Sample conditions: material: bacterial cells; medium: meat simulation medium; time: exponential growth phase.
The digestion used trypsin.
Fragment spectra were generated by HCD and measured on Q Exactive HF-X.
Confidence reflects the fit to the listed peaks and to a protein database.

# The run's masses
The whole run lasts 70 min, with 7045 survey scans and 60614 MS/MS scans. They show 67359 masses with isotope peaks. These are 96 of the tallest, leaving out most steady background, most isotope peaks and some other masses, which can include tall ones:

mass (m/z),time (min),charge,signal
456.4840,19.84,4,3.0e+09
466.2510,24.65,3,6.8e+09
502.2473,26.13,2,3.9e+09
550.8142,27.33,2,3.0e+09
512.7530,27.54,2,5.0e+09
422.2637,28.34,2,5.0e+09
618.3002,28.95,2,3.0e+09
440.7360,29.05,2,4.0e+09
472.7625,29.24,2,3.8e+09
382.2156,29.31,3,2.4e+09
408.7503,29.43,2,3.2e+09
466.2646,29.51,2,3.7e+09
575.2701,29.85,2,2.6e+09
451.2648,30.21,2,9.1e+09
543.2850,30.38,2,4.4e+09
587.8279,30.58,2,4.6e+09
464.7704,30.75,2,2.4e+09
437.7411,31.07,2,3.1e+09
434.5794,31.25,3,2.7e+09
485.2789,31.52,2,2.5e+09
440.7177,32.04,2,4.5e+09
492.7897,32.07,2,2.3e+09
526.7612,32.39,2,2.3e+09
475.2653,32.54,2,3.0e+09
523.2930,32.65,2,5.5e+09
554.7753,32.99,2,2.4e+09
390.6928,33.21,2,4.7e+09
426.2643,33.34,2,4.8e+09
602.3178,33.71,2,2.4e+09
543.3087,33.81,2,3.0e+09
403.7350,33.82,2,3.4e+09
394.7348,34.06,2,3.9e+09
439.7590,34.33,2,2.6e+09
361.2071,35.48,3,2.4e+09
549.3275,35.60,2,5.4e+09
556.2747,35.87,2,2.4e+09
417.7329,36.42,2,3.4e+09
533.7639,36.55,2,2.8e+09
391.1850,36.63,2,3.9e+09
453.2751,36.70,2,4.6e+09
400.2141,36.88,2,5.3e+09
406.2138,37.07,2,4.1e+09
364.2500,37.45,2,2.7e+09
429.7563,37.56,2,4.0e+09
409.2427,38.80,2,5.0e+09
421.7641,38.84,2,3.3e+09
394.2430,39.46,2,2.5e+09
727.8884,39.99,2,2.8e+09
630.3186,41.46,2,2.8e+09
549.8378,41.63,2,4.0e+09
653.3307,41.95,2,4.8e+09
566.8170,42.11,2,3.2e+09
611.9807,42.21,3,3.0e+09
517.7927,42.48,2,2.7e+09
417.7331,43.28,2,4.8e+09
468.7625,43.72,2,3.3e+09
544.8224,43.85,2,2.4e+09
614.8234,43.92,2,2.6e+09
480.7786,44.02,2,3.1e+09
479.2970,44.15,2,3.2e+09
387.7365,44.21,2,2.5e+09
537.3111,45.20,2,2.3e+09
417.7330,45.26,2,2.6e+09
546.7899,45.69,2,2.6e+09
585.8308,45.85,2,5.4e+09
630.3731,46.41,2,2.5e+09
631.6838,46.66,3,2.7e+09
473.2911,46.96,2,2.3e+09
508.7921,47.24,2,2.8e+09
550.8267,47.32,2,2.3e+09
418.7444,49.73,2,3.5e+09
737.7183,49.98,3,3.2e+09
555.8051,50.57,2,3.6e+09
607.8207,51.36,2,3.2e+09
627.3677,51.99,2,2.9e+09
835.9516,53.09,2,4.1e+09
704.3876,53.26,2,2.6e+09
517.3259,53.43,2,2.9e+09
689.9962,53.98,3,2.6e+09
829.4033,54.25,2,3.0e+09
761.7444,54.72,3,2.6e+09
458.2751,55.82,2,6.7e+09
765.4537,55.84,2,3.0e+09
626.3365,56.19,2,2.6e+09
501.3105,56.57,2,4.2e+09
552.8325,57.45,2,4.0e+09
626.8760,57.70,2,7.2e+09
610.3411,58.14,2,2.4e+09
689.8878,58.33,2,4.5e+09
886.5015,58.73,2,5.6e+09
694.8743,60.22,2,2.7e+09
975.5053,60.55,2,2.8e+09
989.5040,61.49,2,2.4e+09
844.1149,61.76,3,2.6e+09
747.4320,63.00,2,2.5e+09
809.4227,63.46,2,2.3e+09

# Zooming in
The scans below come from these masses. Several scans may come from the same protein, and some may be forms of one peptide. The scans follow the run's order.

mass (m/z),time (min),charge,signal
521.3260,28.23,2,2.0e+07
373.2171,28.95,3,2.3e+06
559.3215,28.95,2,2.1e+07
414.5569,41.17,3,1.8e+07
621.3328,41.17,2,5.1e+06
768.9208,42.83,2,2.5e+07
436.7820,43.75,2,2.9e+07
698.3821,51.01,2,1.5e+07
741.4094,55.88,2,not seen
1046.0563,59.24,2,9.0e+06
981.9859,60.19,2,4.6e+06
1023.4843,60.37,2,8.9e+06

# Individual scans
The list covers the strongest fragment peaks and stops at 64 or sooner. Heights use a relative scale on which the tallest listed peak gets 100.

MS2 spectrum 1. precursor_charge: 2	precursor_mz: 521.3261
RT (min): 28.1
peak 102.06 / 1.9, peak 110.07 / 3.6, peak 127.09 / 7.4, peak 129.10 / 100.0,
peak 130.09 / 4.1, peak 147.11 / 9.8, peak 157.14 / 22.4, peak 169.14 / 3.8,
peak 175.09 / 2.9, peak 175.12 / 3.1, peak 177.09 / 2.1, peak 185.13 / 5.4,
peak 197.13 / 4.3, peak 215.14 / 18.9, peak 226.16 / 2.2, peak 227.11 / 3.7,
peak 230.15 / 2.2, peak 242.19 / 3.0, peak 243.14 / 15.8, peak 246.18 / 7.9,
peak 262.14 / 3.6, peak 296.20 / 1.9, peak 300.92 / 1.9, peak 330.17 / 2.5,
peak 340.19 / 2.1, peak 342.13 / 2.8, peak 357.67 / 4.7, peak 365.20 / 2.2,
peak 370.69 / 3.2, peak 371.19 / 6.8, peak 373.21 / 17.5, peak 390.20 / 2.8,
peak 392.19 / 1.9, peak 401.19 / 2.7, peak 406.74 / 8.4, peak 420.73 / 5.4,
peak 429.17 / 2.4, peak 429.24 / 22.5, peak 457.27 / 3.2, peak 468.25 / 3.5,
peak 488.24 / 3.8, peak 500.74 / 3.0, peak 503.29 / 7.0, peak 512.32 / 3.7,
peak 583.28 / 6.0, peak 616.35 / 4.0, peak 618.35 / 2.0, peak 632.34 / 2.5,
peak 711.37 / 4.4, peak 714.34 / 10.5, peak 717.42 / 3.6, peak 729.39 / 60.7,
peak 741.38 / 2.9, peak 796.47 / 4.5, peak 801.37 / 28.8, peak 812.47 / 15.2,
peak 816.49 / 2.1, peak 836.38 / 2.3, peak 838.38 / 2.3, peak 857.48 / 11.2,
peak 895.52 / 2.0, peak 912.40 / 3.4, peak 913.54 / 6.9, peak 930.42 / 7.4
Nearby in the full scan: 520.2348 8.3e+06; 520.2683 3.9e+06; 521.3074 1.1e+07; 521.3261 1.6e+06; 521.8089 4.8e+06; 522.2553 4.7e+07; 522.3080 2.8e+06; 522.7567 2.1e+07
Candidate peptides:
1. KPVVVTGDVK	fairly confident, 90%
Matched peaks:
147.11  y(1)
246.18  y(2)
618.35  y(6)
717.42  y(7)
816.49  y(8)
913.54  y(9)
457.27  y(9)(2+)
226.16  b(2)
796.47  b(8)
129.10  y(1)-18
130.09  y(1)-17
512.32  parent-18(2+)
Looks chimeric with: IESPEDPEK [z=2] - b(2) 243.14, b(3) 330.17, y(3) 373.21, y(4) 488.24, y(6) 714.34, y(7) 801.37, y(8) 930.42

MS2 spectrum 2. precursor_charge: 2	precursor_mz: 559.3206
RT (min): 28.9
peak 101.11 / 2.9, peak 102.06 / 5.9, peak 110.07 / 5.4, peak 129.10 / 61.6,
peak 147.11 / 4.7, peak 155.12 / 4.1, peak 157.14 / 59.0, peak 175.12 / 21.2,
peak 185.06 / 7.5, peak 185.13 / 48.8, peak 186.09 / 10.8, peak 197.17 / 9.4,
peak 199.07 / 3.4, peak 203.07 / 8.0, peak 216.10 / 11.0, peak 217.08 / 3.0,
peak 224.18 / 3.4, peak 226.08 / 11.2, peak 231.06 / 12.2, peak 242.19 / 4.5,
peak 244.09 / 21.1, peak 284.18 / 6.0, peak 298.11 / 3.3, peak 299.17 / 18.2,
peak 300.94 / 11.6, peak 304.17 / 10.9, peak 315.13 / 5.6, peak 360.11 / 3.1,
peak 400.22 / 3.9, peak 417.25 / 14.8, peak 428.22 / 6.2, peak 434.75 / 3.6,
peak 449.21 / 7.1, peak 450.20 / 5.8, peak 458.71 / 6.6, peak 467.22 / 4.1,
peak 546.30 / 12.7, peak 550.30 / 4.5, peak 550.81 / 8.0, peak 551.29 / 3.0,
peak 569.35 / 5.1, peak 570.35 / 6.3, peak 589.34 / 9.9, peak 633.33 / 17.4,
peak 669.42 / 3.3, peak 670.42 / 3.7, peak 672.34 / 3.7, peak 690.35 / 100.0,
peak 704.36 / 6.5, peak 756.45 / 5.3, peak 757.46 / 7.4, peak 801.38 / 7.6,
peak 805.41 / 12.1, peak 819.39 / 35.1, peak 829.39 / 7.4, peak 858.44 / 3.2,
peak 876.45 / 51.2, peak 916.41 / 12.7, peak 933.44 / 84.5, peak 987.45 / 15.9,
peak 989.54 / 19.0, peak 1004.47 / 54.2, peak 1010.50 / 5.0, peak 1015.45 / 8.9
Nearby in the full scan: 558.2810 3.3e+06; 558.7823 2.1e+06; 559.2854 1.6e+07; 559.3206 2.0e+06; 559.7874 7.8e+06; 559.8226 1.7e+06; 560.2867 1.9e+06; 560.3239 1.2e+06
Candidate peptides:
1. KIATDAEITR	fairly confident, 90%
Matched peaks:
175.12  y(1)
589.34  y(5)
704.36  y(6)
805.41  y(7)
876.45  y(8)
989.54  y(9)
242.19  b(2)
858.44  y(8)-18
224.18  b(2)-18
101.11  a(1)
550.81  parent-17(2+)
102.06  immonium E
Looks chimeric with: IANEGSEIER [z=2] - b(2) 185.13, b(3) 299.17, y(2) 304.17, y(3) 417.25, b(4) 428.22, y(4) 546.30, y(5) 633.33, y(6) 690.35, y(7) 819.39, y(8) 933.44, y(9) 1004.47

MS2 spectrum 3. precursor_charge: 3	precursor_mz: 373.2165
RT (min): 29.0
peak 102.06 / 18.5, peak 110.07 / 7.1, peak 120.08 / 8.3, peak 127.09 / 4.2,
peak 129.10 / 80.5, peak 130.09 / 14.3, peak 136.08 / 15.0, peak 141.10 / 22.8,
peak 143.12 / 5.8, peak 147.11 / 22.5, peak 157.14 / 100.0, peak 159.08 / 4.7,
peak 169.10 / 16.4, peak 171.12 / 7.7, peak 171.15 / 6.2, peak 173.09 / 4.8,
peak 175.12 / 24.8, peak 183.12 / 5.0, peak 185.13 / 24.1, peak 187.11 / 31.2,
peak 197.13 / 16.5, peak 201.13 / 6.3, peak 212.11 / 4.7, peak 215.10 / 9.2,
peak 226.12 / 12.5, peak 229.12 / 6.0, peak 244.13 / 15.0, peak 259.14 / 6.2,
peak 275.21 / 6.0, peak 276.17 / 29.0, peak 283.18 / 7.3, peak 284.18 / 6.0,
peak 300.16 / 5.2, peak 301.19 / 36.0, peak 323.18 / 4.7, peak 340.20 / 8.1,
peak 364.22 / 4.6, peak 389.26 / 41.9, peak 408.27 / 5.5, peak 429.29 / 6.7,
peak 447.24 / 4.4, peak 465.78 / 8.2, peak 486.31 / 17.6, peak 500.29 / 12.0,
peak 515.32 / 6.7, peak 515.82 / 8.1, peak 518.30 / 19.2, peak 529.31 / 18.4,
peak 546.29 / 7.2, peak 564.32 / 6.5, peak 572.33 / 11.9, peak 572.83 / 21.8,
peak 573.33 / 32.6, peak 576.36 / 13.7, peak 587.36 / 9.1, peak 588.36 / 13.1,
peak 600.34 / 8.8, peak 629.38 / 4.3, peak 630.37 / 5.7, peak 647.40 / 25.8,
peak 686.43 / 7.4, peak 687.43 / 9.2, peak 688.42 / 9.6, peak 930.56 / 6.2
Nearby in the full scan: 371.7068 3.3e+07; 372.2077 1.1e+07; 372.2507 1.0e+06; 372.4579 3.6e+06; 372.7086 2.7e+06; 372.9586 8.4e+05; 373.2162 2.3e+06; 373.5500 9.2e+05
Candidate peptides:
1. KIATDAEITR	confident, 99%
Matched peaks:
175.12  y(1)
276.17  y(2)
389.26  y(3)
518.30  y(4)
529.31  b(5)
600.34  b(6)
259.14  y(2)-17
500.29  y(4)-18
102.06  immonium E

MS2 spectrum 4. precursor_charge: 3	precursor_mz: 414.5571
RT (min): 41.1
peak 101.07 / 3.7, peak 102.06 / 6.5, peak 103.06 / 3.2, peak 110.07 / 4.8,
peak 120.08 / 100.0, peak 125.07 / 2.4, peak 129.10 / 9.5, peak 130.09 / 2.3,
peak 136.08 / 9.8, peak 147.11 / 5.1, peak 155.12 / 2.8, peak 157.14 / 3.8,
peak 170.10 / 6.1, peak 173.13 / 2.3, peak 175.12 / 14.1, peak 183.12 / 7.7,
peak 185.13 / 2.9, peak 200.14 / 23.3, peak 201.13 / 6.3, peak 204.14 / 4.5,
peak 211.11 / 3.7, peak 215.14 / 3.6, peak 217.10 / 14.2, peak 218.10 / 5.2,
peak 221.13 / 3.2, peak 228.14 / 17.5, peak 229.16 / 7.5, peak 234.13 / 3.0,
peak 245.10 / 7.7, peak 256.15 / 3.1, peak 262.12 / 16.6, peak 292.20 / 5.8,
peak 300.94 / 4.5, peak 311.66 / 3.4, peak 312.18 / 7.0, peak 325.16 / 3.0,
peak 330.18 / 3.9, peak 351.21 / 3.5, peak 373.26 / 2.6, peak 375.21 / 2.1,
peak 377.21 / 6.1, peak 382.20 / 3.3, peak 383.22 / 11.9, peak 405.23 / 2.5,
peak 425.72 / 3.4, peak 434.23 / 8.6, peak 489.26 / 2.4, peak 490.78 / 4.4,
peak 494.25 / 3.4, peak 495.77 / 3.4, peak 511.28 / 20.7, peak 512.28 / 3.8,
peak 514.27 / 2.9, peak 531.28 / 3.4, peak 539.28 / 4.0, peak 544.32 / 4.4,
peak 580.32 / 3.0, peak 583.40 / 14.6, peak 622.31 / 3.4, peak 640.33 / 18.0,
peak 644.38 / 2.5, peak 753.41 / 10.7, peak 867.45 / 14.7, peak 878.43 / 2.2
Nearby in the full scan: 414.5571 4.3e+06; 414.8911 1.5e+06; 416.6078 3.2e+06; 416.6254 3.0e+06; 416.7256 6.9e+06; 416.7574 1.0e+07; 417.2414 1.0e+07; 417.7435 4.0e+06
Candidate peptides:
1. FNINLEQAHR	confident, 99%
Matched peaks:
175.12  y(1)
312.18  y(2)
383.22  y(3)
511.28  y(4)
256.15  y(4)(2+)
640.33  y(5)
753.41  y(6)
377.21  y(6)(2+)
867.45  y(7)
434.23  y(7)(2+)
490.78  y(8)(2+)
262.12  b(2)
375.21  b(3)
489.26  b(4)
494.25  y(4)-17
622.31  y(5)-18
311.66  y(5)-18(2+)
425.72  y(7)-17(2+)
539.28  y(9)-17(2+)
245.10  b(2)-17
234.13  a(2)
200.14  int NI-28
228.14  int NI
101.07  immonium Q
102.06  immonium E
110.07  immonium H
120.08  immonium F

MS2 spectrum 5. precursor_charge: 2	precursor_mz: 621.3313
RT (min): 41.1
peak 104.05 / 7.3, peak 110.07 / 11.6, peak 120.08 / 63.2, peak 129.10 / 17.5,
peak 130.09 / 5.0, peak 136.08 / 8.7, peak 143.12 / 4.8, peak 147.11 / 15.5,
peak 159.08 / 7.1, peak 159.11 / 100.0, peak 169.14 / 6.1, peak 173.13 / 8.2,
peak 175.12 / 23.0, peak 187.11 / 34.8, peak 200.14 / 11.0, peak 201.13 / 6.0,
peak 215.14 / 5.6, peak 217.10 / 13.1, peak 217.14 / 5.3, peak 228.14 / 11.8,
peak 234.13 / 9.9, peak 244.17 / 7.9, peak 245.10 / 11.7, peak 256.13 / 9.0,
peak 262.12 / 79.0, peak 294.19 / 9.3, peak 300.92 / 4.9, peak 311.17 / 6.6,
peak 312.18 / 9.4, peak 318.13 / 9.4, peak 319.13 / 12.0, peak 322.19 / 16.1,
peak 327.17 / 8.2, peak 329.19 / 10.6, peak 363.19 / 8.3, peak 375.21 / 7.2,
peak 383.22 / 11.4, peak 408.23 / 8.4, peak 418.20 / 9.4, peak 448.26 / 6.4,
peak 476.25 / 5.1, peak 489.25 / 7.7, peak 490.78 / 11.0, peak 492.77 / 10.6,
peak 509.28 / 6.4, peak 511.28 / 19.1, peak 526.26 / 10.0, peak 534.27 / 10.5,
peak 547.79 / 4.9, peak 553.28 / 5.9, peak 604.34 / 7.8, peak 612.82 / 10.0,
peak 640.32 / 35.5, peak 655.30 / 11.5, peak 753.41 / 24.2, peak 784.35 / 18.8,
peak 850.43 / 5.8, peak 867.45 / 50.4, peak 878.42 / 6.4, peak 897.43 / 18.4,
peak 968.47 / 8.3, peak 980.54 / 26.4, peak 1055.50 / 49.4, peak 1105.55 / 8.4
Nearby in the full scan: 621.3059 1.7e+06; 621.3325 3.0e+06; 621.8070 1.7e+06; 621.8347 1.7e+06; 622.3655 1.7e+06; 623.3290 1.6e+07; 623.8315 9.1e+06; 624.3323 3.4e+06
The same neutral mass as scan 4, in a different charge state and at about the same time. Recurring here: scan 4's y(1), y(2), y(3), y(4), y(5), y(6), y(7) and y(8)(2+).
Candidate peptides:
1. FNINLEQAHR	confident, 99%
Matched peaks:
175.12  y(1)
312.18  y(2)
383.22  y(3)
511.28  y(4)
640.32  y(5)
753.41  y(6)
867.45  y(7)
980.54  y(8)
490.78  y(8)(2+)
547.79  y(9)(2+)
262.12  b(2)
375.21  b(3)
489.25  b(4)
534.27  b(9)(2+)
850.43  y(7)-17
245.10  b(2)-17
234.13  a(2)
612.82  parent-17(2+)
200.14  int NI-28
228.14  int NI
110.07  immonium H
120.08  immonium F
Looks chimeric with: SVSALEEYTDK [z=2] - y(1) 147.11, b(2) 187.11, y(3) 363.19, y(4) 526.26, y(5) 655.30, y(6) 784.35, y(7) 897.43, y(8) 968.47, y(9) 1055.50

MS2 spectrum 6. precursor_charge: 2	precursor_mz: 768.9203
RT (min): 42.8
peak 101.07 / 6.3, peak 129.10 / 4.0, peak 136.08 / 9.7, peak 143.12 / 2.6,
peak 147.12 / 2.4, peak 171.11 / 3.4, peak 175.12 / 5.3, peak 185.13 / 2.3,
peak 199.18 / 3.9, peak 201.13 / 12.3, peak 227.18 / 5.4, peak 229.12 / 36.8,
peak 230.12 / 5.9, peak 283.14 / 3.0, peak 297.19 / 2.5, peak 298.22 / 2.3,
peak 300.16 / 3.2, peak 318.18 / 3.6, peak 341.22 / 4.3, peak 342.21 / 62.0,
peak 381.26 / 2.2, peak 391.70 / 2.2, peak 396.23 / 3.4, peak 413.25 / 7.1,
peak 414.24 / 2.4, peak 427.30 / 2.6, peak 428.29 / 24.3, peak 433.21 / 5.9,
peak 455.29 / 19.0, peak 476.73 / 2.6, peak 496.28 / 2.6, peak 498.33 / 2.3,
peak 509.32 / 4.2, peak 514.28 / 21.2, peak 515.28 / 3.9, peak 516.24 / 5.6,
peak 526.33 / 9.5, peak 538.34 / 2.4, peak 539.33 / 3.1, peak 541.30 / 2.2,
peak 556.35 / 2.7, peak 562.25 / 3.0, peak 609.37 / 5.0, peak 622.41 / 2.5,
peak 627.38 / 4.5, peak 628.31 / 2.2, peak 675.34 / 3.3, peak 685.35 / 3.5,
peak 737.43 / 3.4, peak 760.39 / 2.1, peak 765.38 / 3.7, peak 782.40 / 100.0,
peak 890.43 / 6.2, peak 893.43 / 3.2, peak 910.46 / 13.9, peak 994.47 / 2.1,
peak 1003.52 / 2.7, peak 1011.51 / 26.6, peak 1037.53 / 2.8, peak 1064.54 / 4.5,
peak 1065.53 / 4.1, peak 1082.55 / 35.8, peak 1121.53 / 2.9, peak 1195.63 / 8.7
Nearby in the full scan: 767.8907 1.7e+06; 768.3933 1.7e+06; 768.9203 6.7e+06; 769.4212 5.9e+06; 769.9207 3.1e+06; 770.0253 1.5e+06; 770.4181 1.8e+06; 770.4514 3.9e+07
Candidate peptides:
1. DILIATQPGNPQNR	confident, 99%
Matched peaks:
175.12  y(1)
514.28  y(4)
685.35  y(6)
782.40  y(7)
391.70  y(7)(2+)
910.46  y(8)
1011.51  y(9)
1082.55  y(10)
1195.63  y(11)
229.12  b(2)
342.21  b(3)
455.29  b(4)
526.33  b(5)
627.38  b(6)
765.38  y(7)-17
893.43  y(8)-17
1064.54  y(10)-18
1065.53  y(10)-17
609.37  b(6)-18
737.43  b(7)-18
201.13  a(2)
427.30  a(4)
498.33  a(5)
185.13  int IA
199.18  int IL-28
227.18  int IL
230.12  int TQ
283.14  int QPG
298.22  int LIA
414.24  int IATQ
101.07  immonium Q

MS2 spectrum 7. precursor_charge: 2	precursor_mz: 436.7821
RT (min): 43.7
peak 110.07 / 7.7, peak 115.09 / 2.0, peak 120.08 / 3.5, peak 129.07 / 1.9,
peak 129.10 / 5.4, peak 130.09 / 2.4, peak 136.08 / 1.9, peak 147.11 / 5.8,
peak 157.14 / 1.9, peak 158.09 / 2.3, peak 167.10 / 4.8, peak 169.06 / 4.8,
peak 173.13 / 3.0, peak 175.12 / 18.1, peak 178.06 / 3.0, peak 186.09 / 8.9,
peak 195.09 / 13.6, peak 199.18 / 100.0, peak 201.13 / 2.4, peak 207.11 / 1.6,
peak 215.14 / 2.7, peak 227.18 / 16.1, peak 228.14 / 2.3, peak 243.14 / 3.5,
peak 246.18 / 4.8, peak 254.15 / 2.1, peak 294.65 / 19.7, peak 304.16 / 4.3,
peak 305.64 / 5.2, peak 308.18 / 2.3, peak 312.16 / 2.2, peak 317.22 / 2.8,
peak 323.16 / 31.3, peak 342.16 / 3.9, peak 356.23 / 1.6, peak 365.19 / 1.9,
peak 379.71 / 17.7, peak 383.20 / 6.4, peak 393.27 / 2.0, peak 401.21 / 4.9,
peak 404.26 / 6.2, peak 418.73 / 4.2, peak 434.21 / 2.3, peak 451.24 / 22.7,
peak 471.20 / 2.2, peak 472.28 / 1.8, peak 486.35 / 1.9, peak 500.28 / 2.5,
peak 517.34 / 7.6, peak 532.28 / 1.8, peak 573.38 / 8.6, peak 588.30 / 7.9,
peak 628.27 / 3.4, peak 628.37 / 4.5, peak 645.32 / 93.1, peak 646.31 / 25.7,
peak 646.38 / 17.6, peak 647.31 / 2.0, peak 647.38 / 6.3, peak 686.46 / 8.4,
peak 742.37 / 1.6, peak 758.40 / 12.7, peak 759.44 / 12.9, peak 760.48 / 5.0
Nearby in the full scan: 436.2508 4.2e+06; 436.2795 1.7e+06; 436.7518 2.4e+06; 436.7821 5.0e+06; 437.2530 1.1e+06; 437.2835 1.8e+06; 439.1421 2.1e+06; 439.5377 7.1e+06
Candidate peptides:
1. IIELSAVK	confident, 99%
Matched peaks:
147.11  y(1)
246.18  y(2)
317.22  y(3)
404.26  y(4)
517.34  y(5)
646.38  y(6)
227.18  b(2)
356.23  b(3)
129.10  y(1)-18
130.09  y(1)-17
628.37  y(6)-18
199.18  a(2)
401.21  int ELSA

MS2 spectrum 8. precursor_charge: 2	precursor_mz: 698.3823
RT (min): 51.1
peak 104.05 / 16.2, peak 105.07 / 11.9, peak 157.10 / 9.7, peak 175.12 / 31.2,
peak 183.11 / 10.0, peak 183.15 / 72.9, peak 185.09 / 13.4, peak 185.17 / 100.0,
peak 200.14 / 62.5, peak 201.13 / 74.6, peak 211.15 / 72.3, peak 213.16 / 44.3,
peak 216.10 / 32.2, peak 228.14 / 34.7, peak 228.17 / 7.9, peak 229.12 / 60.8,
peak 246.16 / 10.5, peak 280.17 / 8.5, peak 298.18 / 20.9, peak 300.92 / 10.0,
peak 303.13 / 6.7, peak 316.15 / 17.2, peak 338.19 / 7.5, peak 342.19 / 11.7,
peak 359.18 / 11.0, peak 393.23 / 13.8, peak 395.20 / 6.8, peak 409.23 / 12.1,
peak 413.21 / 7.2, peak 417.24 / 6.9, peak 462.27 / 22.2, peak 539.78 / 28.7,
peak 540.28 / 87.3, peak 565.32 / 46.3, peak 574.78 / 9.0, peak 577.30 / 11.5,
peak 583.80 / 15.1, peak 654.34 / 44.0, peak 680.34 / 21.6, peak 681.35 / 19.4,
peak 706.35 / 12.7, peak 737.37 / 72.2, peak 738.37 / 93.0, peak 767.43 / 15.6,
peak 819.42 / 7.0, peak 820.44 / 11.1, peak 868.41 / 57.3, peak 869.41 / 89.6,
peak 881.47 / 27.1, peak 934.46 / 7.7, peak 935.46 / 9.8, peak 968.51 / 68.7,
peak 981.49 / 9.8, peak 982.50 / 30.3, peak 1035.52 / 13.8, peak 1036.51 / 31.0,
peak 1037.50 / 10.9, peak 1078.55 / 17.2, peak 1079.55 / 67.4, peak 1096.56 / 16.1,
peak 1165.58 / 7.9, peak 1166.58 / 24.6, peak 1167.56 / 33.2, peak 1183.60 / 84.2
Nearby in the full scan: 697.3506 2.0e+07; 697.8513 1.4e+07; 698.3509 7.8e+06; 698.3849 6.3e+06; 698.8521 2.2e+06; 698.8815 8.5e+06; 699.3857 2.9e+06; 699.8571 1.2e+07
Candidate peptides:
1. LVSQSNINFFAR	confident, 99%
Matched peaks:
175.12  y(1)
246.16  y(2)
393.23  y(3)
654.34  y(5)
767.43  y(6)
881.47  y(7)
968.51  y(8)
1096.56  y(9)
1183.60  y(10)
213.16  b(2)
1078.55  y(9)-18
539.78  y(9)-18(2+)
1165.58  y(10)-18
1166.58  y(10)-17
185.17  a(2)
303.13  int SQS

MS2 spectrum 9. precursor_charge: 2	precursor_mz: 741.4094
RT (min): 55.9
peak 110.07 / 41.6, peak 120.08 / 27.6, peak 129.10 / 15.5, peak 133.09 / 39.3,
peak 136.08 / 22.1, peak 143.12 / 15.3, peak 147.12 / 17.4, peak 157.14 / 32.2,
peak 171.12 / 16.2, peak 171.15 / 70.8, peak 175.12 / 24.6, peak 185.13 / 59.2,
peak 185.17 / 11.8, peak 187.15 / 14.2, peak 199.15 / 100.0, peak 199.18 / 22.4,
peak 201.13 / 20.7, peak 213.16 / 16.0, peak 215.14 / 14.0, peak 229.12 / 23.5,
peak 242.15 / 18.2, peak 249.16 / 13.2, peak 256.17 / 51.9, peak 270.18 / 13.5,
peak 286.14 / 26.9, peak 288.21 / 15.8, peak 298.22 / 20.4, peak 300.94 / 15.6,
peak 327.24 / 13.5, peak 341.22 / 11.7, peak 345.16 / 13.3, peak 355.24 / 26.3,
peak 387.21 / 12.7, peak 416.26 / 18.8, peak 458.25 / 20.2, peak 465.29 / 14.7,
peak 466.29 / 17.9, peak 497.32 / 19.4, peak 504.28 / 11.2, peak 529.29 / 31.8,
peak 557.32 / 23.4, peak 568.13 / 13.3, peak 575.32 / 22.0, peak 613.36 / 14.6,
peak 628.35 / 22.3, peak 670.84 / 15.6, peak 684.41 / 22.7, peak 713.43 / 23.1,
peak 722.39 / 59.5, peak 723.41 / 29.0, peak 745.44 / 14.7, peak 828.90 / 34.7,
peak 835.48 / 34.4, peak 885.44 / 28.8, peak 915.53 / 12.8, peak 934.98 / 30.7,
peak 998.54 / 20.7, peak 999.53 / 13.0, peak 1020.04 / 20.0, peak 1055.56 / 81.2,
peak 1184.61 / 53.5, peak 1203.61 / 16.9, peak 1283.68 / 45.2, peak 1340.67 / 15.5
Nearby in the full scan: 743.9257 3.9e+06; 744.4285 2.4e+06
Candidate peptides:
1. VVVEGYIFASEIR	fairly confident, 90%
Matched peaks:
175.12  y(1)
288.21  y(2)
504.28  y(4)
575.32  y(5)
722.39  y(6)
835.48  y(7)
998.54  y(8)
1055.56  y(9)
1184.61  y(10)
1283.68  y(11)
199.15  b(2)
298.22  b(3)
171.15  a(2)
286.14  int VEG
120.08  immonium F
136.08  immonium Y

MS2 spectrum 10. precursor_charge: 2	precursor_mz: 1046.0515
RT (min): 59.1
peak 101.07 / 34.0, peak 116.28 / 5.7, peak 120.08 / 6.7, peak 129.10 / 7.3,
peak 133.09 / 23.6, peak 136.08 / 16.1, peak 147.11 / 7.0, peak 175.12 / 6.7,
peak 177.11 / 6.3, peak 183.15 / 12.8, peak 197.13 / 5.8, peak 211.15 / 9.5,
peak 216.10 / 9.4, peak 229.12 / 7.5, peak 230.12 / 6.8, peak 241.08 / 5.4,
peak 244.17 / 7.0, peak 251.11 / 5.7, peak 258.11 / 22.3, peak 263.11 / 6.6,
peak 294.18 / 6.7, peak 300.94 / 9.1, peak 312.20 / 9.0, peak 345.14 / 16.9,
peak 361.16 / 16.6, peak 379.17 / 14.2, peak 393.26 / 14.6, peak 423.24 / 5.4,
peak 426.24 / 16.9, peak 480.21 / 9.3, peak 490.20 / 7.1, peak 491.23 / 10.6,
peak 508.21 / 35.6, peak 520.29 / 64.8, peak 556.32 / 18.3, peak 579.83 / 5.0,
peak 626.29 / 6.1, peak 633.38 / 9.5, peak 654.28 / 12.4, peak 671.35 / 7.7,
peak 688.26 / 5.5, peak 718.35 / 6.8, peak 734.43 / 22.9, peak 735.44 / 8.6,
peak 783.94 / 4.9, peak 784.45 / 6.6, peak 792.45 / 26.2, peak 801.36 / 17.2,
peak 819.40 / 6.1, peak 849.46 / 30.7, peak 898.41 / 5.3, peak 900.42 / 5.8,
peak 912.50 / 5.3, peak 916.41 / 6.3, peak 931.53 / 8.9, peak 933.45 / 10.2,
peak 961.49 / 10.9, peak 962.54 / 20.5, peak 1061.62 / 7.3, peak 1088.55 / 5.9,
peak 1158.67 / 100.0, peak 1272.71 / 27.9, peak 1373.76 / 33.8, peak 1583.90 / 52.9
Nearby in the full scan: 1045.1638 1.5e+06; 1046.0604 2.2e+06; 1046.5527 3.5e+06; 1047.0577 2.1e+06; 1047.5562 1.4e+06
Candidate peptides:
1. YSQEPITNPVIDTLPFTR	confident, 99%
Matched peaks:
175.12  y(1)
423.24  y(3)
520.29  y(4)
633.38  y(5)
734.43  y(6)
849.46  y(7)
962.54  y(8)
1061.62  y(9)
1158.67  y(10)
579.83  y(10)(2+)
1272.71  y(11)
1373.76  y(12)
1583.90  y(14)
792.45  y(14)(2+)
251.11  b(2)
379.17  b(3)
508.21  b(4)
718.35  b(6)
819.40  b(7)
933.45  b(8)
783.94  y(14)-17(2+)
912.50  y(16)-17(2+)
361.16  b(3)-18
490.20  b(4)-18
916.41  b(8)-17
480.21  a(4)
183.15  int PI-28
197.13  int PV
211.15  int PI
216.10  int SQ
229.12  int ID
230.12  int QE-28
258.11  int QE
294.18  int PIT-18
312.20  int PIT
345.14  int SQE
426.24  int PITN
101.07  immonium Q
120.08  immonium F
136.08  immonium Y
784.45  y(14)-17(2+) M+1

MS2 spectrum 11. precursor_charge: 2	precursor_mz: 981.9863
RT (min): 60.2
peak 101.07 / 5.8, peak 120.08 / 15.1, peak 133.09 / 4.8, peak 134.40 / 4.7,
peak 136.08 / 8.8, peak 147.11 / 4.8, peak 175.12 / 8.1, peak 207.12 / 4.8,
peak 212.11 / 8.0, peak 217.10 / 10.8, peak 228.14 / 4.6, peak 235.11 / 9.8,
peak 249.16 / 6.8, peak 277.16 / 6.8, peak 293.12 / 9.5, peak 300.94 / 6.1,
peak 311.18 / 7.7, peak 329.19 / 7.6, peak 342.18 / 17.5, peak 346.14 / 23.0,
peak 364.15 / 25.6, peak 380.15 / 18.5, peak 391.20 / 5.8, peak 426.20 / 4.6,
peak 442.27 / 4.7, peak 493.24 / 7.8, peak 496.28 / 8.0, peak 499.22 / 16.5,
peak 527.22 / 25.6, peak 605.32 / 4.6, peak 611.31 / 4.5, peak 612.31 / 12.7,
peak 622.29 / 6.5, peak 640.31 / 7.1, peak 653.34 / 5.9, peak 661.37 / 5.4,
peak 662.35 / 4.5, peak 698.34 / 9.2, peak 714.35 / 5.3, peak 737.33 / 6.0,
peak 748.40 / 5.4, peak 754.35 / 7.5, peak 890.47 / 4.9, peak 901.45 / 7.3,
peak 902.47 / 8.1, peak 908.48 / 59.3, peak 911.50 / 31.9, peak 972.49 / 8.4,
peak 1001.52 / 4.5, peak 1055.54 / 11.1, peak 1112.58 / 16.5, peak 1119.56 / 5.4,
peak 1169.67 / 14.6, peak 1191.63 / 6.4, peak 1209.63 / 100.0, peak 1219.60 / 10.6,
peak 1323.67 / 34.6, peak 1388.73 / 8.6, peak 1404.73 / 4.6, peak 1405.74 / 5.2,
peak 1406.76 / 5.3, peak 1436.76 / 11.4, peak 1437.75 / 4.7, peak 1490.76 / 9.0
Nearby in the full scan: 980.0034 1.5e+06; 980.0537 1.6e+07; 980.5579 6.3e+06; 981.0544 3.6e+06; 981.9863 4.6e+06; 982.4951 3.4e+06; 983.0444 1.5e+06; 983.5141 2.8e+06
Candidate peptides:
1. FSEYINPGFPLSDFTTK	fairly confident, 90%
Matched peaks:
147.11  y(1)
496.28  y(4)
611.31  y(5)
698.34  y(6)
908.48  y(8)
1112.58  y(10)
1209.63  y(11)
605.32  y(11)(2+)
1323.67  y(12)
1436.76  y(13)
235.11  b(2)
364.15  b(3)
527.22  b(4)
640.31  b(5)
754.35  b(6)
890.47  y(8)-18
653.34  y(12)-18(2+)
217.10  b(2)-18
346.14  b(3)-18
622.29  b(5)-18
737.33  b(6)-17
207.12  a(2)
499.22  a(4)
612.31  a(5)
212.11  int NP
228.14  int IN
249.16  int YI-28
277.16  int YI
293.12  int EY
380.15  int SEY
391.20  int YIN
493.24  int SEYI
120.08  immonium F
136.08  immonium Y

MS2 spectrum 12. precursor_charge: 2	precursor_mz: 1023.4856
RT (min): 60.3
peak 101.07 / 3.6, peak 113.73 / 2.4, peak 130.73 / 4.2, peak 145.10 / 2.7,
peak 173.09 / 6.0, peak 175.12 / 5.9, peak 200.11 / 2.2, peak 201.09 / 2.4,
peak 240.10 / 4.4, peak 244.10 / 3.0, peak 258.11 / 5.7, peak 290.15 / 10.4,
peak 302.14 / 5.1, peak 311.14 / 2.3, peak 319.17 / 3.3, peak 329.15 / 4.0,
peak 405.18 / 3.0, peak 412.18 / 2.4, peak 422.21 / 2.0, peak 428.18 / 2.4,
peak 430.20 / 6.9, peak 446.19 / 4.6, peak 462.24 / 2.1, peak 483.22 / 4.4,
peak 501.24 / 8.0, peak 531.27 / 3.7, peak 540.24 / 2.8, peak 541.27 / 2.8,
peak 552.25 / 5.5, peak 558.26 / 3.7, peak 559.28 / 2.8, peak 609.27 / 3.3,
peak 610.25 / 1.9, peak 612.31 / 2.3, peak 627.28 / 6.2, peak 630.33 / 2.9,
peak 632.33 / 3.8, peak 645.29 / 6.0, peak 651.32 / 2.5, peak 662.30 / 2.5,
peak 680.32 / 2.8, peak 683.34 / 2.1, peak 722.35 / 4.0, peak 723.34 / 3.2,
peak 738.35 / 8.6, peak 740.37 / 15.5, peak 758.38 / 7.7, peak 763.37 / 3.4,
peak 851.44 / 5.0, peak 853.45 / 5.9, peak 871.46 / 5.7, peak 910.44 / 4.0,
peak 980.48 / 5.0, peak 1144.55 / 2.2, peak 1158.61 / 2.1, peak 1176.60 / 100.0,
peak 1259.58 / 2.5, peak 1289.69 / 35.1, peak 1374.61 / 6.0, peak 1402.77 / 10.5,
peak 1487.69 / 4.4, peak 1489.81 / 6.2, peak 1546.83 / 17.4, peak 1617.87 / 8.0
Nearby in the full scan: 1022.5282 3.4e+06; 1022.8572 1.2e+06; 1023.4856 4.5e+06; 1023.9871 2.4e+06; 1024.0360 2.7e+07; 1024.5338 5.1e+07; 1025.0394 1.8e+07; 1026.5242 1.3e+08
Candidate peptides:
1. TTQDLLDDYAFMGEDLAK	fairly confident, 90%
Matched peaks:
632.33  y(6)
763.37  y(7)
910.44  y(8)
1144.55  y(10)
1259.58  y(11)
1374.61  y(12)
1487.69  y(13)
446.19  b(4)
559.28  b(5)
428.18  b(4)-18
541.27  b(5)-18
101.07  immonium Q
Looks chimeric with: TAEQAGSIIPVEISVFDDR [z=2] - b(2) 173.09, y(1) 175.12, y(2) 290.15, b(3) 302.14, y(3) 405.18, b(4) 430.20, b(5) 501.24, y(4) 552.25, b(6) 558.26, b(7) 645.29, y(5) 651.32, y(6) 738.35, b(8) 758.38, y(7) 851.44, b(9) 871.46, y(8) 980.48, y(10) 1176.60, y(11) 1289.69, y(12) 1402.77, y(13) 1489.81, y(14) 1546.83, y(15) 1617.87

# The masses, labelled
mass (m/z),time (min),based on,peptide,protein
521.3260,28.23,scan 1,KPVVVTGDVK,polC
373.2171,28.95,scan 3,KIATDAEITR,polC
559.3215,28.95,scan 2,KIATDAEITR,polC
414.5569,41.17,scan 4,FNINLEQAHR,polC
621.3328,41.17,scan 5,FNINLEQAHR,polC
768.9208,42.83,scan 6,DILIATQPGNPQNR,polC
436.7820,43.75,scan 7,IIELSAVK,polC
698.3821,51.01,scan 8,LVSQSNINFFAR,polC
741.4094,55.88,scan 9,VVVEGYIFASEIR,polC
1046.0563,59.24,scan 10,YSQEPITNPVIDTLPFTR,polC
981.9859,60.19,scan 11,FSEYINPGFPLSDFTTK,polC
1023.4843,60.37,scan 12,TTQDLLDDYAFMGEDLAK,polC

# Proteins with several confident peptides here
- Scans 1, 2, 3, 4, 5, 6, 7, 8, 9, 10, 11 and 12: 10 peptides of DNA polymerase III PolC-type (polC, A0A9Q3SYX5). These scans cover residues 214-223, 234-246, 436-443, 453-469, 519-536, 554-563, 628-639, 727-736, 747-760 and 770-787 of its 1437 residues.